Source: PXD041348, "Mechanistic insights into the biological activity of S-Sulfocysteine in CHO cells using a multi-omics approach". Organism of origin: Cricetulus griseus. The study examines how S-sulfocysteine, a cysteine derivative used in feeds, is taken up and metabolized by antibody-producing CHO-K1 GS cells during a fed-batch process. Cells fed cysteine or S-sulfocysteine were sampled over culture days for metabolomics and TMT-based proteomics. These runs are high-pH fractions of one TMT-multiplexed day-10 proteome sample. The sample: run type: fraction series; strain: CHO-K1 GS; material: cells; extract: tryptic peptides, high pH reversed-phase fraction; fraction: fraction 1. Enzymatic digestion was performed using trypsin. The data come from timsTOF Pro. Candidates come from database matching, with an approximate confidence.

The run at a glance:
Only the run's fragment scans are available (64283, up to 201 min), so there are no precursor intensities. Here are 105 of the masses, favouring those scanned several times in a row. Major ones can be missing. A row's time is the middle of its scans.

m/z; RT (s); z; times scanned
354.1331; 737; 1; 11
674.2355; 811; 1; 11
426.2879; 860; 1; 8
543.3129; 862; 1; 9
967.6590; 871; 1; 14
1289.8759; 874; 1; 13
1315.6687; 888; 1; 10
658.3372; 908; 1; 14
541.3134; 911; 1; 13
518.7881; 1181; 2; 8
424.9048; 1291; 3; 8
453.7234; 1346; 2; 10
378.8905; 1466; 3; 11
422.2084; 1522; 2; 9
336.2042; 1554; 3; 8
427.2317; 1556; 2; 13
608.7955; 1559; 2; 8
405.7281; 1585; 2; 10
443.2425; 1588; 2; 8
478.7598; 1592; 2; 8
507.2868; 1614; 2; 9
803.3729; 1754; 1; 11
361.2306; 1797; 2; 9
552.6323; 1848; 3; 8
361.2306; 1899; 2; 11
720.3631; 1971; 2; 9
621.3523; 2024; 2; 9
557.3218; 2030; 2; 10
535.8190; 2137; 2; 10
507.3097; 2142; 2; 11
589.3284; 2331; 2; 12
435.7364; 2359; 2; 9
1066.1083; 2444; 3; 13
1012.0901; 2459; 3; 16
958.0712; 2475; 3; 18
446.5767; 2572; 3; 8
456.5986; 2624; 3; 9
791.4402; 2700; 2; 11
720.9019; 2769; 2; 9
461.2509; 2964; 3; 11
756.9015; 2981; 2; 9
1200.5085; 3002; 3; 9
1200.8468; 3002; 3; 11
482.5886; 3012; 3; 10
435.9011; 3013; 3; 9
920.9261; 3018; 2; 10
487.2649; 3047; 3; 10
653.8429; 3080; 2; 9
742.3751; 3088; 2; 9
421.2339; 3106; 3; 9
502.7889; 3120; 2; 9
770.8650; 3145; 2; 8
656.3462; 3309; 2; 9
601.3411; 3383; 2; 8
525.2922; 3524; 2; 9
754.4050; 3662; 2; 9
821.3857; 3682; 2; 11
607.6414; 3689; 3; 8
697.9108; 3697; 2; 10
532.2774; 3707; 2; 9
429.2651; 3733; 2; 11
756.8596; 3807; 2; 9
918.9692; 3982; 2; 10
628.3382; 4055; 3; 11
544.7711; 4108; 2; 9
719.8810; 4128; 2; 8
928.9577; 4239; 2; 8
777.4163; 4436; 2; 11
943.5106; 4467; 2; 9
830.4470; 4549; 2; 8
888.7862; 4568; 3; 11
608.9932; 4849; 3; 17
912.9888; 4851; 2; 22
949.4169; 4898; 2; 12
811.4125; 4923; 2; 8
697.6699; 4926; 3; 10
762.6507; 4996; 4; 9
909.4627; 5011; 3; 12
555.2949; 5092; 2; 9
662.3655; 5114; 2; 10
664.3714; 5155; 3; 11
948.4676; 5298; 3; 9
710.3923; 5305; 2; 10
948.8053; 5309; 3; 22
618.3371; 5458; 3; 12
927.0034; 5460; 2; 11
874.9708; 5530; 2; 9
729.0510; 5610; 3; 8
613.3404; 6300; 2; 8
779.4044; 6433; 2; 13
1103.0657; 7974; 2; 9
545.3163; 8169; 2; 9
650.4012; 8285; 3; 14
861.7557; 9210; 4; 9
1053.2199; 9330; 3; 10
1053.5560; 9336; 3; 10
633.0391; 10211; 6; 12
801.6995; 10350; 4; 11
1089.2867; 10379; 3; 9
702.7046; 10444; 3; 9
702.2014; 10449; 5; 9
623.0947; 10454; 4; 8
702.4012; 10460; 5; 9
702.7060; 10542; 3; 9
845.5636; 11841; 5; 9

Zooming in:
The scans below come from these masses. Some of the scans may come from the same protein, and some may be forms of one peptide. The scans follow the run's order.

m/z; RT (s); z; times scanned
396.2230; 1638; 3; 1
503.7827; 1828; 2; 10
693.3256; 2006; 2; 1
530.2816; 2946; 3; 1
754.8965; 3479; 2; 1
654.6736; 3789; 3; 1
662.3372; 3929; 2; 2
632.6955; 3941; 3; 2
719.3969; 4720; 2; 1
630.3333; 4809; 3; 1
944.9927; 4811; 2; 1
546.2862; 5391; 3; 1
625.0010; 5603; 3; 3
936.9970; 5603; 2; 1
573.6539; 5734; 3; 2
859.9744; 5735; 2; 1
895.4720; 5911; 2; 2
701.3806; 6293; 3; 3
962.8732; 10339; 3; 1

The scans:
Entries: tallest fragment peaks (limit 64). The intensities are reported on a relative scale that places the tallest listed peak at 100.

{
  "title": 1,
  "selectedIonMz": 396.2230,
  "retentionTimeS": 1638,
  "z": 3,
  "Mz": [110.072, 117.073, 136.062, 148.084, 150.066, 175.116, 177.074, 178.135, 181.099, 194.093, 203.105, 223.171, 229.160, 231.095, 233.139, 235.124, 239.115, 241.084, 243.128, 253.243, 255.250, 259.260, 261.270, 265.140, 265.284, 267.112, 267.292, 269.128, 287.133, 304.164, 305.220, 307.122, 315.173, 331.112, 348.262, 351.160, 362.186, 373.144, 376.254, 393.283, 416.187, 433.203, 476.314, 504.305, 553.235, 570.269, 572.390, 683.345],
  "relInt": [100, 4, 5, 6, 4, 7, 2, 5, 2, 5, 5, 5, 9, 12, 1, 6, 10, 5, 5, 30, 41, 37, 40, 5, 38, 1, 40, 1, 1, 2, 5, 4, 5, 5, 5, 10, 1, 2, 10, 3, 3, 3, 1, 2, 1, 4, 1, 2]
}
Matches:
  [+304.2071]-AQLHEER | 0.98
Assignments: 110.072 Imm-H, 376.254 b(1), 175.116 y(1), 348.262 a(1), 570.269 y(4), 433.203 y(3), 504.305 b(2), 683.345 y(5), 304.164 y(2), 476.314 a(2), 553.235 y(4)-NH3, 287.133 y(2)-NH3

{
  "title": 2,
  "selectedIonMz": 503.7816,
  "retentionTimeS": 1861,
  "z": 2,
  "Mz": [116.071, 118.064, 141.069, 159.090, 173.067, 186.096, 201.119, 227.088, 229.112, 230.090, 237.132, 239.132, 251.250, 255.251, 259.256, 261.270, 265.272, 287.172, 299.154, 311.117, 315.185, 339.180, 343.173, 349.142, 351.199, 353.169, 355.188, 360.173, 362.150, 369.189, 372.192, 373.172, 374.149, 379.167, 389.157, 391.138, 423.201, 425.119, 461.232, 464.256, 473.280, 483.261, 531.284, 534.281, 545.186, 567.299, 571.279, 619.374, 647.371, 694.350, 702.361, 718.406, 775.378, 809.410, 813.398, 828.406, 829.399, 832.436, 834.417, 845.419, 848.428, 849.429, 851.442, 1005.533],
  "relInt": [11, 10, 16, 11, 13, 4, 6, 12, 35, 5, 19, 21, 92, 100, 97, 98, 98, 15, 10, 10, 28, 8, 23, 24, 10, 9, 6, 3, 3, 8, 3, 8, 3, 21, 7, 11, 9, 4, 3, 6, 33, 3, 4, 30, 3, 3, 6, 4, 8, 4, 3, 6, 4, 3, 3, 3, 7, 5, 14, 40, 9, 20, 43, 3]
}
Matches:
  [+304.2071]-GGDIANR | 0.55
  anything else | 0.45
Assignments: 473.280 y(4), 534.281 b(3), 343.173 y(3)-NH3, 647.371 b(4), 718.406 b(5), 571.279 y(5)-NH3, 832.436 b(6), 619.374 a(4)

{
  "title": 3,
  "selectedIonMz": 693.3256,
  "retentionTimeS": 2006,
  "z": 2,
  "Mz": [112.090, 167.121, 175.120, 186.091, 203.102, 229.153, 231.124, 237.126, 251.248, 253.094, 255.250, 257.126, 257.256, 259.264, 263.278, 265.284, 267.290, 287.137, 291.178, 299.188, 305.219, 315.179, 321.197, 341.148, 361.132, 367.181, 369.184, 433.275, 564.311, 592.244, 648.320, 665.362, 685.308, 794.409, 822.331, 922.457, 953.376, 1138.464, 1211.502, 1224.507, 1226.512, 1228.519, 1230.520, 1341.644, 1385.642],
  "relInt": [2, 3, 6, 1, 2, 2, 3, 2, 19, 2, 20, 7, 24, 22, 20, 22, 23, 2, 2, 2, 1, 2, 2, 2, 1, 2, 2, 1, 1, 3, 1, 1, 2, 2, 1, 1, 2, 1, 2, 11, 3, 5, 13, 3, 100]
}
Matches:
  [+304.2071]-QMTEQC[+57.0215]ER | 0.90
Assignments: 1385.642 precursor, 175.120 y(1), 592.244 y(4), 953.376 y(7), 794.409 b(4), 287.137 y(2)-NH3, 433.275 b(1), 822.331 y(6), 564.311 b(2), 665.362 b(3), 922.457 b(5)

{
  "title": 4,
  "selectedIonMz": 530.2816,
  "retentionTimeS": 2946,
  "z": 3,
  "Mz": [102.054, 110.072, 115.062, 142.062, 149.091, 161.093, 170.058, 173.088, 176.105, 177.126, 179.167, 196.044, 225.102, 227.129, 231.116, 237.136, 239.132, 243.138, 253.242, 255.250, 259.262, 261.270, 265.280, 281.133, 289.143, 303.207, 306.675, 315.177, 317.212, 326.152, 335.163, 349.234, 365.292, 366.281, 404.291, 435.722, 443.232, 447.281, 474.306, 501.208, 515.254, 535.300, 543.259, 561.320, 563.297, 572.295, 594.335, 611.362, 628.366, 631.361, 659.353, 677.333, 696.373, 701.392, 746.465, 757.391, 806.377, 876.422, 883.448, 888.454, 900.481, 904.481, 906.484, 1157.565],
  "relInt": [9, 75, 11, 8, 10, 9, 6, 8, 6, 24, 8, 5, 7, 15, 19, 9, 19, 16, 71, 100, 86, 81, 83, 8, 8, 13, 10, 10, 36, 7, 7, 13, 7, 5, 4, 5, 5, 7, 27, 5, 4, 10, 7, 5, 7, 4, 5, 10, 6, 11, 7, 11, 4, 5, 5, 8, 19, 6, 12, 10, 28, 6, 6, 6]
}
Matches:
  [+304.2071]-EENEATHSVLR | 0.35
  anything else | 0.65
Assignments: 110.072 Imm-H, 474.306 y(4), 806.377 b(4), 677.333 b(3), 535.300 a(2), 611.362 y(5), 102.054 Imm-E, 563.297 b(2), 594.335 y(5)-NH3

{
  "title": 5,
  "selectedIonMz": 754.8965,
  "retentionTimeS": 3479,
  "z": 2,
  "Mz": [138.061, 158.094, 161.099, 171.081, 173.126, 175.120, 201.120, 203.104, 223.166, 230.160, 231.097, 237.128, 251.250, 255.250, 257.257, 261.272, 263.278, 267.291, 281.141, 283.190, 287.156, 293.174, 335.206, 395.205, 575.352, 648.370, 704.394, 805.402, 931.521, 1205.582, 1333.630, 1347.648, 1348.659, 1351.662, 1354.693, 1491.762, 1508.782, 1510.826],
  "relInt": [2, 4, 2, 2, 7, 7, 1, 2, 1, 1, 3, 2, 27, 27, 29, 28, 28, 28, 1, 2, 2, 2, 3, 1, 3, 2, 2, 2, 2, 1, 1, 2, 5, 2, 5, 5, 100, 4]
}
Matches:
  [+304.2071]-QNEEELSTVR | 0.90
Assignments: 1508.782 precursor, 175.120 y(1), 158.094 y(1)-NH3, 575.352 y(5), 704.394 y(6), 648.370 a(3), 805.402 b(4)

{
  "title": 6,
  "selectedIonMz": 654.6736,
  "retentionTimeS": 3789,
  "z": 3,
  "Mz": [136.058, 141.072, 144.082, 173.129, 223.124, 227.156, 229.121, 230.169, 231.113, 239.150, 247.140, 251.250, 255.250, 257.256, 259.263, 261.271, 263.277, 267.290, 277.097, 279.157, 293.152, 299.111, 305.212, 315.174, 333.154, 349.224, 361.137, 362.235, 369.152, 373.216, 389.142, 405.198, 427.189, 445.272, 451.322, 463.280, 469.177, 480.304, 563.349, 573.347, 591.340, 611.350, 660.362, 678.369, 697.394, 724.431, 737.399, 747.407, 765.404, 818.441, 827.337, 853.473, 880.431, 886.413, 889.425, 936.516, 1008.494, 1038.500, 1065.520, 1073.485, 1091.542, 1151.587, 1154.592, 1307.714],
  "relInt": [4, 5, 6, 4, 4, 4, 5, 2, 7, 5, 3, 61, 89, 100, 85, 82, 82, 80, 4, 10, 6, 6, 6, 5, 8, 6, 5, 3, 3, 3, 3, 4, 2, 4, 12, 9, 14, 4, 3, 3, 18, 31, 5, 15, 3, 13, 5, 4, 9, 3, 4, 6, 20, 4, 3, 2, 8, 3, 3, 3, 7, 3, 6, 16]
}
Matches:
  [+304.2071]-GTQSSDQTEIC[+57.0215]K[+304.2071] | 0.99
Assignments: 611.350 y(2), 880.431 b(6), 591.340 b(3), 678.369 b(4), 724.431 y(3), 451.322 y(1), 463.280 b(2), 765.404 b(5), 1008.494 b(7), 305.212 cleaved tag, 853.473 y(4), 660.362 b(4)-H2O, 445.272 b(2)-H2O, 362.235 b(1), 563.349 a(3), 936.516 y(5)-H2O

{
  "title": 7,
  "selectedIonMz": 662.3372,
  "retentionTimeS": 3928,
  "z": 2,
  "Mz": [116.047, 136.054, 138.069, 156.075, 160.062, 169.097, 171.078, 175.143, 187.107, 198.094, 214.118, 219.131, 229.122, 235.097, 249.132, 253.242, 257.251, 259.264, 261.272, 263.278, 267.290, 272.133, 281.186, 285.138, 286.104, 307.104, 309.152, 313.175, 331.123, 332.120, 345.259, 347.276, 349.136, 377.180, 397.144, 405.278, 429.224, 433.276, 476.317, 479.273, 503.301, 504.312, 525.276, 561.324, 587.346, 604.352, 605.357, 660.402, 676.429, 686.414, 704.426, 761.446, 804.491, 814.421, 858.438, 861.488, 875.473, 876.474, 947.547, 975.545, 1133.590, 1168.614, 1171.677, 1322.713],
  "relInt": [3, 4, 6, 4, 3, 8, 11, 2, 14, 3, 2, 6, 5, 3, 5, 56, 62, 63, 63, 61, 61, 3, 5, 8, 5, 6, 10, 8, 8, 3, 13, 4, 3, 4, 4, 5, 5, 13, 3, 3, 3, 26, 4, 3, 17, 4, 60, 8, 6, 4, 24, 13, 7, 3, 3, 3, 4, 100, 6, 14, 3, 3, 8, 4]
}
Matches:
  [+304.2071]-QATVGDVNTD | 0.99
Assignments: 876.474 b(6), 605.357 b(3), 504.312 b(2), 704.426 b(4), 587.346 b(3)-H2O, 975.545 b(7), 433.276 b(1), 761.446 b(5), 331.123 y(3)-H2O, 676.429 a(4), 947.547 a(7), 405.278 a(1), 686.414 b(4)-H2O, 476.317 a(2), 235.097 y(2), 349.136 y(3)

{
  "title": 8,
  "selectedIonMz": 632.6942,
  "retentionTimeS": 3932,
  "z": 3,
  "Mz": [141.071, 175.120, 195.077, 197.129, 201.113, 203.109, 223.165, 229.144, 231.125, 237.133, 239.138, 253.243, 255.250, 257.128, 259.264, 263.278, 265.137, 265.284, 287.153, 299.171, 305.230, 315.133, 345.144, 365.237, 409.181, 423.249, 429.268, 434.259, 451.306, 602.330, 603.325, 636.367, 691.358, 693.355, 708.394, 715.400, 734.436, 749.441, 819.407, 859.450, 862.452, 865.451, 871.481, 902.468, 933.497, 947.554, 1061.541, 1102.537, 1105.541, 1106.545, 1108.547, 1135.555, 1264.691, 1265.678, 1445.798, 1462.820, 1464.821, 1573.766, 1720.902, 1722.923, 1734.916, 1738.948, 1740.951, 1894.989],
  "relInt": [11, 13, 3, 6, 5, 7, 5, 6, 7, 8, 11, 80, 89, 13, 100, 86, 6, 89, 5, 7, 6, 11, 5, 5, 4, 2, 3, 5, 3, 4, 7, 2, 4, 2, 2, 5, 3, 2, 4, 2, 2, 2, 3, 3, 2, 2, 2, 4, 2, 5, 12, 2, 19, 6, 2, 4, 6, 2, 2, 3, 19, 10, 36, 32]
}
Matches:
  [+304.2071]-EQEQLEVEK[+304.2071]R | 0.90
Assignments: 175.120 y(1), 434.259 b(1), 691.358 b(3), 819.407 b(4), 1462.820 y(9), 947.554 y(5)-NH3, 1061.541 b(6), 1445.798 y(9)-NH3

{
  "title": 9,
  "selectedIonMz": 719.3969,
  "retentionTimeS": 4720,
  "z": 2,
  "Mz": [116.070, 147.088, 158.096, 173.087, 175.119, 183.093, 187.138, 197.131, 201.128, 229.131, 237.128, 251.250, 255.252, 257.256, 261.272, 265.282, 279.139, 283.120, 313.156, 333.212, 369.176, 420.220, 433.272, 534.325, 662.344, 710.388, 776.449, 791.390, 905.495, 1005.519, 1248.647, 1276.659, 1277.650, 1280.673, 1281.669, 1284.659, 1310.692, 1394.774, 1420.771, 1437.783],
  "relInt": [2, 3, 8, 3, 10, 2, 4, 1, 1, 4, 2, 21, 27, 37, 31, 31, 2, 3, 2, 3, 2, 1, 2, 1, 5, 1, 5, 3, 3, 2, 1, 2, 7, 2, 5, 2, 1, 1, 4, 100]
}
Matches:
  [+304.2071]-QTIEELSSAR | 0.90
Assignments: 1437.783 precursor, 175.119 y(1), 776.449 b(4), 662.344 y(6), 229.131 y(2)-NH3, 905.495 b(5), 791.390 y(7), 433.272 b(1), 1005.519 y(9), 710.388 precursor-H2O^2, 534.325 b(2), 420.220 y(4)

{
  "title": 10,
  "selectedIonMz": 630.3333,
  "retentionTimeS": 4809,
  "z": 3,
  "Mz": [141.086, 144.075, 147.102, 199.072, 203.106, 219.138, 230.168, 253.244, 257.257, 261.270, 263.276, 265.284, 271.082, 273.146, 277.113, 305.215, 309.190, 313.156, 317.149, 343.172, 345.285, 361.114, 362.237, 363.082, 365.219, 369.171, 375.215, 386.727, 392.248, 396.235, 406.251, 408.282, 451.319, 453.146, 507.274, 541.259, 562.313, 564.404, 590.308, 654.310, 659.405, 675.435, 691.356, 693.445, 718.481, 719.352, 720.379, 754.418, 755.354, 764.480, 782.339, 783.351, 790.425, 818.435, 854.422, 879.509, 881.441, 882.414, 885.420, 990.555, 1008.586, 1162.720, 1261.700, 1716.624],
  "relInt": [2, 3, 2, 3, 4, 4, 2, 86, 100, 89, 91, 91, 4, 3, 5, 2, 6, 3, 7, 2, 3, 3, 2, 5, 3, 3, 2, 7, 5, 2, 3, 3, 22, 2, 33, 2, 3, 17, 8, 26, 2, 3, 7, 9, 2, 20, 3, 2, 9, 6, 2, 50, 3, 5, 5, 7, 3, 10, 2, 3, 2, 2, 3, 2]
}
Matches:
  [+304.2071]-SDM[+15.9949]EVQDAELK[+304.2071] | 0.99
Assignments: 783.351 b(4), 507.274 b(2), 654.310 b(3), 451.319 y(1), 719.352 b(4)-CH4SO, 564.404 y(2), 882.414 b(5), 755.354 a(4), 693.445 y(3), 590.308 b(3)-CH4SO, 879.509 y(5), 764.480 y(4), 854.422 a(5), 392.248 b(1), 675.435 y(3)-H2O, 305.215 cleaved tag

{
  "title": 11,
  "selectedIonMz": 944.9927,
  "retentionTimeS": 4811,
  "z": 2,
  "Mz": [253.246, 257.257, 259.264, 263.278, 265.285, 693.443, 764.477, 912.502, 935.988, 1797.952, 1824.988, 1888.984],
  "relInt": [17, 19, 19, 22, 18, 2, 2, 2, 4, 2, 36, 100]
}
Matches:
  [+304.2071]-SDM[+15.9949]EVQDAELK[+304.2071] | 0.60
  anything else | 0.40
Assignments: 1888.984 precursor, 935.988 precursor-H2O^2, 764.477 y(4), 693.443 y(3)

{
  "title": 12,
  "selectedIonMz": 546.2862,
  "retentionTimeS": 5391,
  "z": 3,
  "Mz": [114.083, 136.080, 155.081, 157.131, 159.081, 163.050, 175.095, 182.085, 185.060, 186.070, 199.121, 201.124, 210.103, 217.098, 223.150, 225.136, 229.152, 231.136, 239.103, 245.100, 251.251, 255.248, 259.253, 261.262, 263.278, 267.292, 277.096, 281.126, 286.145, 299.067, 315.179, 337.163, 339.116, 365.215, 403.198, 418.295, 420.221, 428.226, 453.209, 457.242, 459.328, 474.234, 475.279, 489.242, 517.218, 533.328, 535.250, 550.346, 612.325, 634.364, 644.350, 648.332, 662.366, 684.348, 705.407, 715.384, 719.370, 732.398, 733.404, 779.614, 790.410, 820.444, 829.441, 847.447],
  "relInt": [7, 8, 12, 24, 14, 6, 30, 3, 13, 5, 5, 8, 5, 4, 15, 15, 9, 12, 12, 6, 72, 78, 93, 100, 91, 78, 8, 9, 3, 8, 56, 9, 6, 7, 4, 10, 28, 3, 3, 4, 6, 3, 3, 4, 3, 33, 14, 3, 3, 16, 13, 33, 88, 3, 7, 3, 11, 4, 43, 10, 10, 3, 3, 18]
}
Matches:
  [+304.2071]-LDEANAALDSASR | 0.99
Assignments: 662.366 b(3), 315.179 y(3)-H2O, 733.404 b(4), 533.328 b(2), 648.332 y(6), 420.221 y(4), 847.447 b(5), 634.364 a(3), 535.250 y(5), 644.350 b(3)-H2O, 719.370 y(7), 418.295 b(1), 790.410 y(8), 705.407 a(4), 403.198 y(4)-NH3, 715.384 b(4)-H2O, 829.441 b(5)-H2O

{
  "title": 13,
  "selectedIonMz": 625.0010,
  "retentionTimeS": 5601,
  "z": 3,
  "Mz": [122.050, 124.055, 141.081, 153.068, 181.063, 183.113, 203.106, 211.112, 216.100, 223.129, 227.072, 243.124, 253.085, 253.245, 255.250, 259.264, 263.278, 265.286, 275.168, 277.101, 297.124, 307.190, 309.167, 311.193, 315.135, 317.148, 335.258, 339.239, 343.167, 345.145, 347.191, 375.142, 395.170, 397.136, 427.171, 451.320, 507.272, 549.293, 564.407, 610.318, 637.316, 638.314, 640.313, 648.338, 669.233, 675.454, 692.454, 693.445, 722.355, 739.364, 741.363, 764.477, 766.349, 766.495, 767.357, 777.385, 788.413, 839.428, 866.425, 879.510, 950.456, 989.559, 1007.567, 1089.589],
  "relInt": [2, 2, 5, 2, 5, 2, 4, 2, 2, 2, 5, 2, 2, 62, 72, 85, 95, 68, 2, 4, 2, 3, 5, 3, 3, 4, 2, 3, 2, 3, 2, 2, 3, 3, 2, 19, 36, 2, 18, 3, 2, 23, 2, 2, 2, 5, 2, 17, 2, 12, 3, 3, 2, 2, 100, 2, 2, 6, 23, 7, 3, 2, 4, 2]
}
Compared with scan 10, the neutral mass is about 16.00 Da lighter. Recurring here: scan 10's b(2), y(1), y(2), y(3), y(4) and y(5). Shifted by that mass: that scan's b(3) to 638.314, b(4) to 767.357, b(5) to 866.425.
Matches:
  [+304.2071]-SDMEVQDAELK[+304.2071] | 0.99
Assignments: 767.357 b(4), 507.272 b(2), 866.425 b(5), 638.314 b(3), 451.320 y(1), 564.407 y(2), 693.445 y(3), 739.364 a(4), 879.510 y(5), 1007.567 y(6), 610.318 a(3), 764.477 y(4), 989.559 y(6)-H2O

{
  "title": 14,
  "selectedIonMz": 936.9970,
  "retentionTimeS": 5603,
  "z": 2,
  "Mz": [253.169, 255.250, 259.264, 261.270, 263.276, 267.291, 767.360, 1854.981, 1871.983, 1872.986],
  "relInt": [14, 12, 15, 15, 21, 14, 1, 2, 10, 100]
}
Matches:
  [+304.2071]-SDMEVQDAELK[+304.2071] | 0.60
  anything else | 0.40
Assignments: 1872.986 precursor, 767.360 b(4)

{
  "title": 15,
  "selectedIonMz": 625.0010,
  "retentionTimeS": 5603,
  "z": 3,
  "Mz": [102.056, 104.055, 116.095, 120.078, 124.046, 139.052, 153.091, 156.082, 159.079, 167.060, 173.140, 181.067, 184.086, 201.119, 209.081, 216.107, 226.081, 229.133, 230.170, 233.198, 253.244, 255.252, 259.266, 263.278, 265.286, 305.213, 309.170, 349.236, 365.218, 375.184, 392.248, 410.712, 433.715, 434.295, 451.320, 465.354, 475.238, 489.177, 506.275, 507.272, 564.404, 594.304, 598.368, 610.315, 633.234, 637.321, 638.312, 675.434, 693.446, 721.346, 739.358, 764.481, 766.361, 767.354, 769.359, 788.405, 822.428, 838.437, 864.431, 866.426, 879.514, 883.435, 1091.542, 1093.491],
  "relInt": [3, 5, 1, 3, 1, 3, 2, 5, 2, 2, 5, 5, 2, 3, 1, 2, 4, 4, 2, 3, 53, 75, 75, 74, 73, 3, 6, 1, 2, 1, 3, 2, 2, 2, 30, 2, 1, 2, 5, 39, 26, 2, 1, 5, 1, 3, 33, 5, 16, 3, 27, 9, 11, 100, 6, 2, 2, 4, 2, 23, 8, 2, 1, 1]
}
The same precursor as scan 13 and at about the same time. Shared peaks include scan 13's b(3), b(4), b(5), y(1), y(2), y(3), y(4) and y(5).
Matches:
  [+304.2071]-SDMEVQDAELK[+304.2071] | 0.99
Assignments: 767.354 b(4), 507.272 b(2), 638.312 b(3), 451.320 y(1), 739.358 a(4), 564.404 y(2), 866.426 b(5), 693.446 y(3), 764.481 y(4), 879.514 y(5), 675.434 y(3)-H2O, 104.055 Imm-M, 610.315 a(3), 305.213 cleaved tag, 392.248 b(1), 102.056 Imm-E, 434.295 y(1)-NH3

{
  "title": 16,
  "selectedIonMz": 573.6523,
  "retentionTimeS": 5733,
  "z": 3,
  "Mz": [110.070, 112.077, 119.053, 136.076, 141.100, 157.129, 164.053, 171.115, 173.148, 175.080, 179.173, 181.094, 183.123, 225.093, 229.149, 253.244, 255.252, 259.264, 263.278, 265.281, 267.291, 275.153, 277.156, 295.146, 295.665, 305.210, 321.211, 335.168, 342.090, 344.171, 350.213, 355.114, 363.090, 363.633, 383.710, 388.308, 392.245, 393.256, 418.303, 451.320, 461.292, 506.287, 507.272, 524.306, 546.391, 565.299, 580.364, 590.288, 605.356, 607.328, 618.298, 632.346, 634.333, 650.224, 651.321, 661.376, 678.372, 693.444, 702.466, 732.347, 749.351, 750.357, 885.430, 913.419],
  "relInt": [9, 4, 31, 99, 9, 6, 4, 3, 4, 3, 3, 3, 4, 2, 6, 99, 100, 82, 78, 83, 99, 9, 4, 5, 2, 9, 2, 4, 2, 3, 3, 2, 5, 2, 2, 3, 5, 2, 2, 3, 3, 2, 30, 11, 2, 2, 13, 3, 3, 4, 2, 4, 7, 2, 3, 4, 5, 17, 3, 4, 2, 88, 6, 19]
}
Matches:
  [+304.2071]-SDQDYILK[+304.2071]E | 0.99
Assignments: 136.076 Imm-Y, 750.357 b(4), 507.272 b(2), 913.419 b(5), 693.444 y(3), 580.364 y(2), 885.430 a(5), 392.245 b(1), 732.347 b(4)-H2O, 618.298 b(3)-NH3

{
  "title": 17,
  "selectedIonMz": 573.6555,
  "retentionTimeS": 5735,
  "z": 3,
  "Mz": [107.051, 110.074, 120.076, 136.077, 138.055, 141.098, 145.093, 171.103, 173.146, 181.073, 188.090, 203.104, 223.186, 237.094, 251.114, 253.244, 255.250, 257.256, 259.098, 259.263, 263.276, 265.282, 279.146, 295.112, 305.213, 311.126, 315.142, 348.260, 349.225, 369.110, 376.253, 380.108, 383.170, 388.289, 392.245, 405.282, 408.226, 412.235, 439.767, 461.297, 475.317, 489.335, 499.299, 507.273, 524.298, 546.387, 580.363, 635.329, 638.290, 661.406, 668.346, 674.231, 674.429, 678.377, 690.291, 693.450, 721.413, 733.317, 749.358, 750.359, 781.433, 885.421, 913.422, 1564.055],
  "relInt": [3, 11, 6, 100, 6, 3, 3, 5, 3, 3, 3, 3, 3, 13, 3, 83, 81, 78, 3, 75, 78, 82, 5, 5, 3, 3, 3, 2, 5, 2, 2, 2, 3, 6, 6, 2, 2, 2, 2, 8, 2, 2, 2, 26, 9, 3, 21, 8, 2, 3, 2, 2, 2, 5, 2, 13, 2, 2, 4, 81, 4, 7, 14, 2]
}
The same precursor as scan 16 and at about the same time. The peaks in common include that scan's b(1), b(2), b(4), b(5), y(2) and y(3).
Matches:
  [+304.2071]-SDQDYILK[+304.2071]E | 0.99
Assignments: 136.077 Imm-Y, 750.359 b(4), 507.273 b(2), 580.363 y(2), 913.422 b(5), 693.450 y(3), 635.329 b(3), 885.421 a(5), 392.245 b(1), 305.213 cleaved tag

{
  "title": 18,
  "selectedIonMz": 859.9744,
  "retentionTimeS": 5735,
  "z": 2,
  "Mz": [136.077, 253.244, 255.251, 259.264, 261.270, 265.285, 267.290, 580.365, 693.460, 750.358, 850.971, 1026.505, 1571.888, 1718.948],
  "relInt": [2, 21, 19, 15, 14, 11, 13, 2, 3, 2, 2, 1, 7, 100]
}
Matches:
  [+304.2071]-SDQDYILK[+304.2071]E | 0.90
Assignments: 1718.948 precursor, 1571.888 b(8), 750.358 b(4), 850.971 precursor-H2O^2, 580.365 y(2), 136.077 Imm-Y, 1026.505 b(6)

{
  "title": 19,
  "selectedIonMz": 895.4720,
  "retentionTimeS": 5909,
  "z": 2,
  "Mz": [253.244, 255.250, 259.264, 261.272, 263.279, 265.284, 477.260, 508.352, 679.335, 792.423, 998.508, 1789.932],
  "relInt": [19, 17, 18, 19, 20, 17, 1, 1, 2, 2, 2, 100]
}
Matches:
  [+304.2071]-GDAMIMEETGK[+304.2071] | 0.90
Assignments: 1789.932 precursor, 679.335 b(4), 792.423 b(5), 998.508 y(6), 477.260 b(2)

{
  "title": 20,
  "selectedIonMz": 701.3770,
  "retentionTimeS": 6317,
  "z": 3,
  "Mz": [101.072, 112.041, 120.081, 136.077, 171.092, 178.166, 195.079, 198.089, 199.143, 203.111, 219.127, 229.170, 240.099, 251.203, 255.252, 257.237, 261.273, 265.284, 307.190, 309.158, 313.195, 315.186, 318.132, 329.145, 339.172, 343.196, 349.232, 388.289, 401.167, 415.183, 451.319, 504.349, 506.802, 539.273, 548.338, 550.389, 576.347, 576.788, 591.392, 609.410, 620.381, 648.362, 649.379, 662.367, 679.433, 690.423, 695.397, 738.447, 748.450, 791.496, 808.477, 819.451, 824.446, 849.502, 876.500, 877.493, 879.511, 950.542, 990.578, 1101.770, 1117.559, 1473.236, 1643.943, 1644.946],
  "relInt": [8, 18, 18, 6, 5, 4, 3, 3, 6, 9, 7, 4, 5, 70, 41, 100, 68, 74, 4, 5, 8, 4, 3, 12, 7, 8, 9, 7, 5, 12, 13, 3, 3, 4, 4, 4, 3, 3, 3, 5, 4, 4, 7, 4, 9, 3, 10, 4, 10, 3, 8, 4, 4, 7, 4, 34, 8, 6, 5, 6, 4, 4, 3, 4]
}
Matches:
  [+42.0106]-SQAEFDK[+304.2071]AAEEVK[+304.2071] | 0.90
Assignments: 120.081 Imm-F, 451.319 y(1), 329.145 b(3), 679.433 y(3), 808.477 y(4), 101.072 Imm-Q, 879.511 y(5), 950.542 y(6), 240.099 b(2)-H2O, 550.389 y(2), 1644.946 y(9), 576.788 b(7)^2

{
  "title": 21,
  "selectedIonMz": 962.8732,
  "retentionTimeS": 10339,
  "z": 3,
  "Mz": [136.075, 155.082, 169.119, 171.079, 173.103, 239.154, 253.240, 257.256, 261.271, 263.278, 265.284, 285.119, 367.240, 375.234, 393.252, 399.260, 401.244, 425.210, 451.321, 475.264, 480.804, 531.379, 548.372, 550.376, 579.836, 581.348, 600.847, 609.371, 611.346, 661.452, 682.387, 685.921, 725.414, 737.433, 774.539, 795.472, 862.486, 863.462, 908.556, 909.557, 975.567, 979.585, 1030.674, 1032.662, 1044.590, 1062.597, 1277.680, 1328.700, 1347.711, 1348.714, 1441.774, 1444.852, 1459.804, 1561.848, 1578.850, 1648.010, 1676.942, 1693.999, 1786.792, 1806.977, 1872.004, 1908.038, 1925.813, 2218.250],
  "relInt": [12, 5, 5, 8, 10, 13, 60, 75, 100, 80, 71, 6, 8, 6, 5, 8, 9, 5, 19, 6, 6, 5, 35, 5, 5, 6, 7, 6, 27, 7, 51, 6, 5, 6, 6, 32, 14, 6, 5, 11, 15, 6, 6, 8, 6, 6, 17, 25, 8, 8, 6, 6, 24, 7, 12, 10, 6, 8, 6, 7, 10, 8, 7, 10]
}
Matches:
  [+304.2071]-LESLDISNTSITDITALLAC[+57.0215]K[+304.2071] | 0.99
Assignments: 682.387 y(3), 795.472 y(4), 611.346 y(2), 1459.804 b(11)-H2O, 451.321 y(1), 1277.680 b(9), 975.567 b(6), 862.486 b(5), 1578.850 b(12), 1348.714 b(10)-NH3 isotope, 1347.711 b(10)-NH3, 1908.038 b(15), 399.260 int ITAL, 1806.977 b(14), 1561.848 b(12)-NH3, 1062.597 b(7), 979.585 y(6), 1044.590 b(7)-H2O, 908.556 y(5)

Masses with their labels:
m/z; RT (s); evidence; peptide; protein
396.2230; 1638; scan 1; [+304.2071]-AQLHEER; Trip11
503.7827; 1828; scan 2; [+304.2071]-GGDIANR (uncertain); Pa2g4, if the peptide is right
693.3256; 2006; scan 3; [+304.2071]-QMTEQC[+57.0215]ER; Trip11
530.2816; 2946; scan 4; [+304.2071]-EENEATHSVLR (only a guess); Trip11, if the peptide is right
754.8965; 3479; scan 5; [+304.2071]-QNEEELSTVR; Trip11
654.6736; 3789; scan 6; [+304.2071]-GTQSSDQTEIC[+57.0215]K[+304.2071]; Trip11
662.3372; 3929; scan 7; [+304.2071]-QATVGDVNTD; Myelin protein P0 (G3HTZ1)
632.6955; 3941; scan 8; [+304.2071]-EQEQLEVEK[+304.2071]R; Trip11
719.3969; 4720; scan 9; [+304.2071]-QTIEELSSAR; Trip11
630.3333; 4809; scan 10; [+304.2071]-SDM[+15.9949]EVQDAELK[+304.2071]; Pa2g4
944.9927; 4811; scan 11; [+304.2071]-SDM[+15.9949]EVQDAELK[+304.2071] (uncertain); Pa2g4, if the peptide is right
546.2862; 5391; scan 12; [+304.2071]-LDEANAALDSASR; Trip11
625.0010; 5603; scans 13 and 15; [+304.2071]-SDMEVQDAELK[+304.2071]; Pa2g4
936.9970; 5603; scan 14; [+304.2071]-SDMEVQDAELK[+304.2071] (uncertain); Pa2g4, if the peptide is right
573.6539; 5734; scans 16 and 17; [+304.2071]-SDQDYILK[+304.2071]E; Pa2g4
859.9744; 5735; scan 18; [+304.2071]-SDQDYILK[+304.2071]E; Pa2g4
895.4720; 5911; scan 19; [+304.2071]-GDAMIMEETGK[+304.2071]; Pa2g4
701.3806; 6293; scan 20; [+42.0106]-SQAEFDK[+304.2071]AAEEVK[+304.2071]; Myelin protein P0 (G3HTZ1)
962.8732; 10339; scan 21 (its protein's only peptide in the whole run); [+304.2071]-LESLDISNTSITDITALLAC[+57.0215]K[+304.2071]; Zyg11b (rests on one peptide)

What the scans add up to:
- Scans 1, 3, 5, 6, 8, 9 and 12: 7 peptides of Thyroid hormone receptor interactor 11 (Trip11, A0A8C2LRS5). These scans cover residues 200-211, 333-350, 613-622, 739-748, 975-981 and 1721-1733 of its 1977 residues. Scan 4 may belong here too.
- Scans 7 and 20: 2 peptides of Myelin protein P0 (I79_014394, G3HTZ1). These scans cover residues 2-14 and 34-43 of its 437 residues.
- Scans 10, 13, 15, 16, 17, 18 and 19: 3 peptides of Proliferation-associated protein 2G4 (Pa2g4, G3HRK0). These scans cover residues 52-62, 94-102 and 345-355 of its 394 residues. Scans 2, 11 and 14 may belong here too.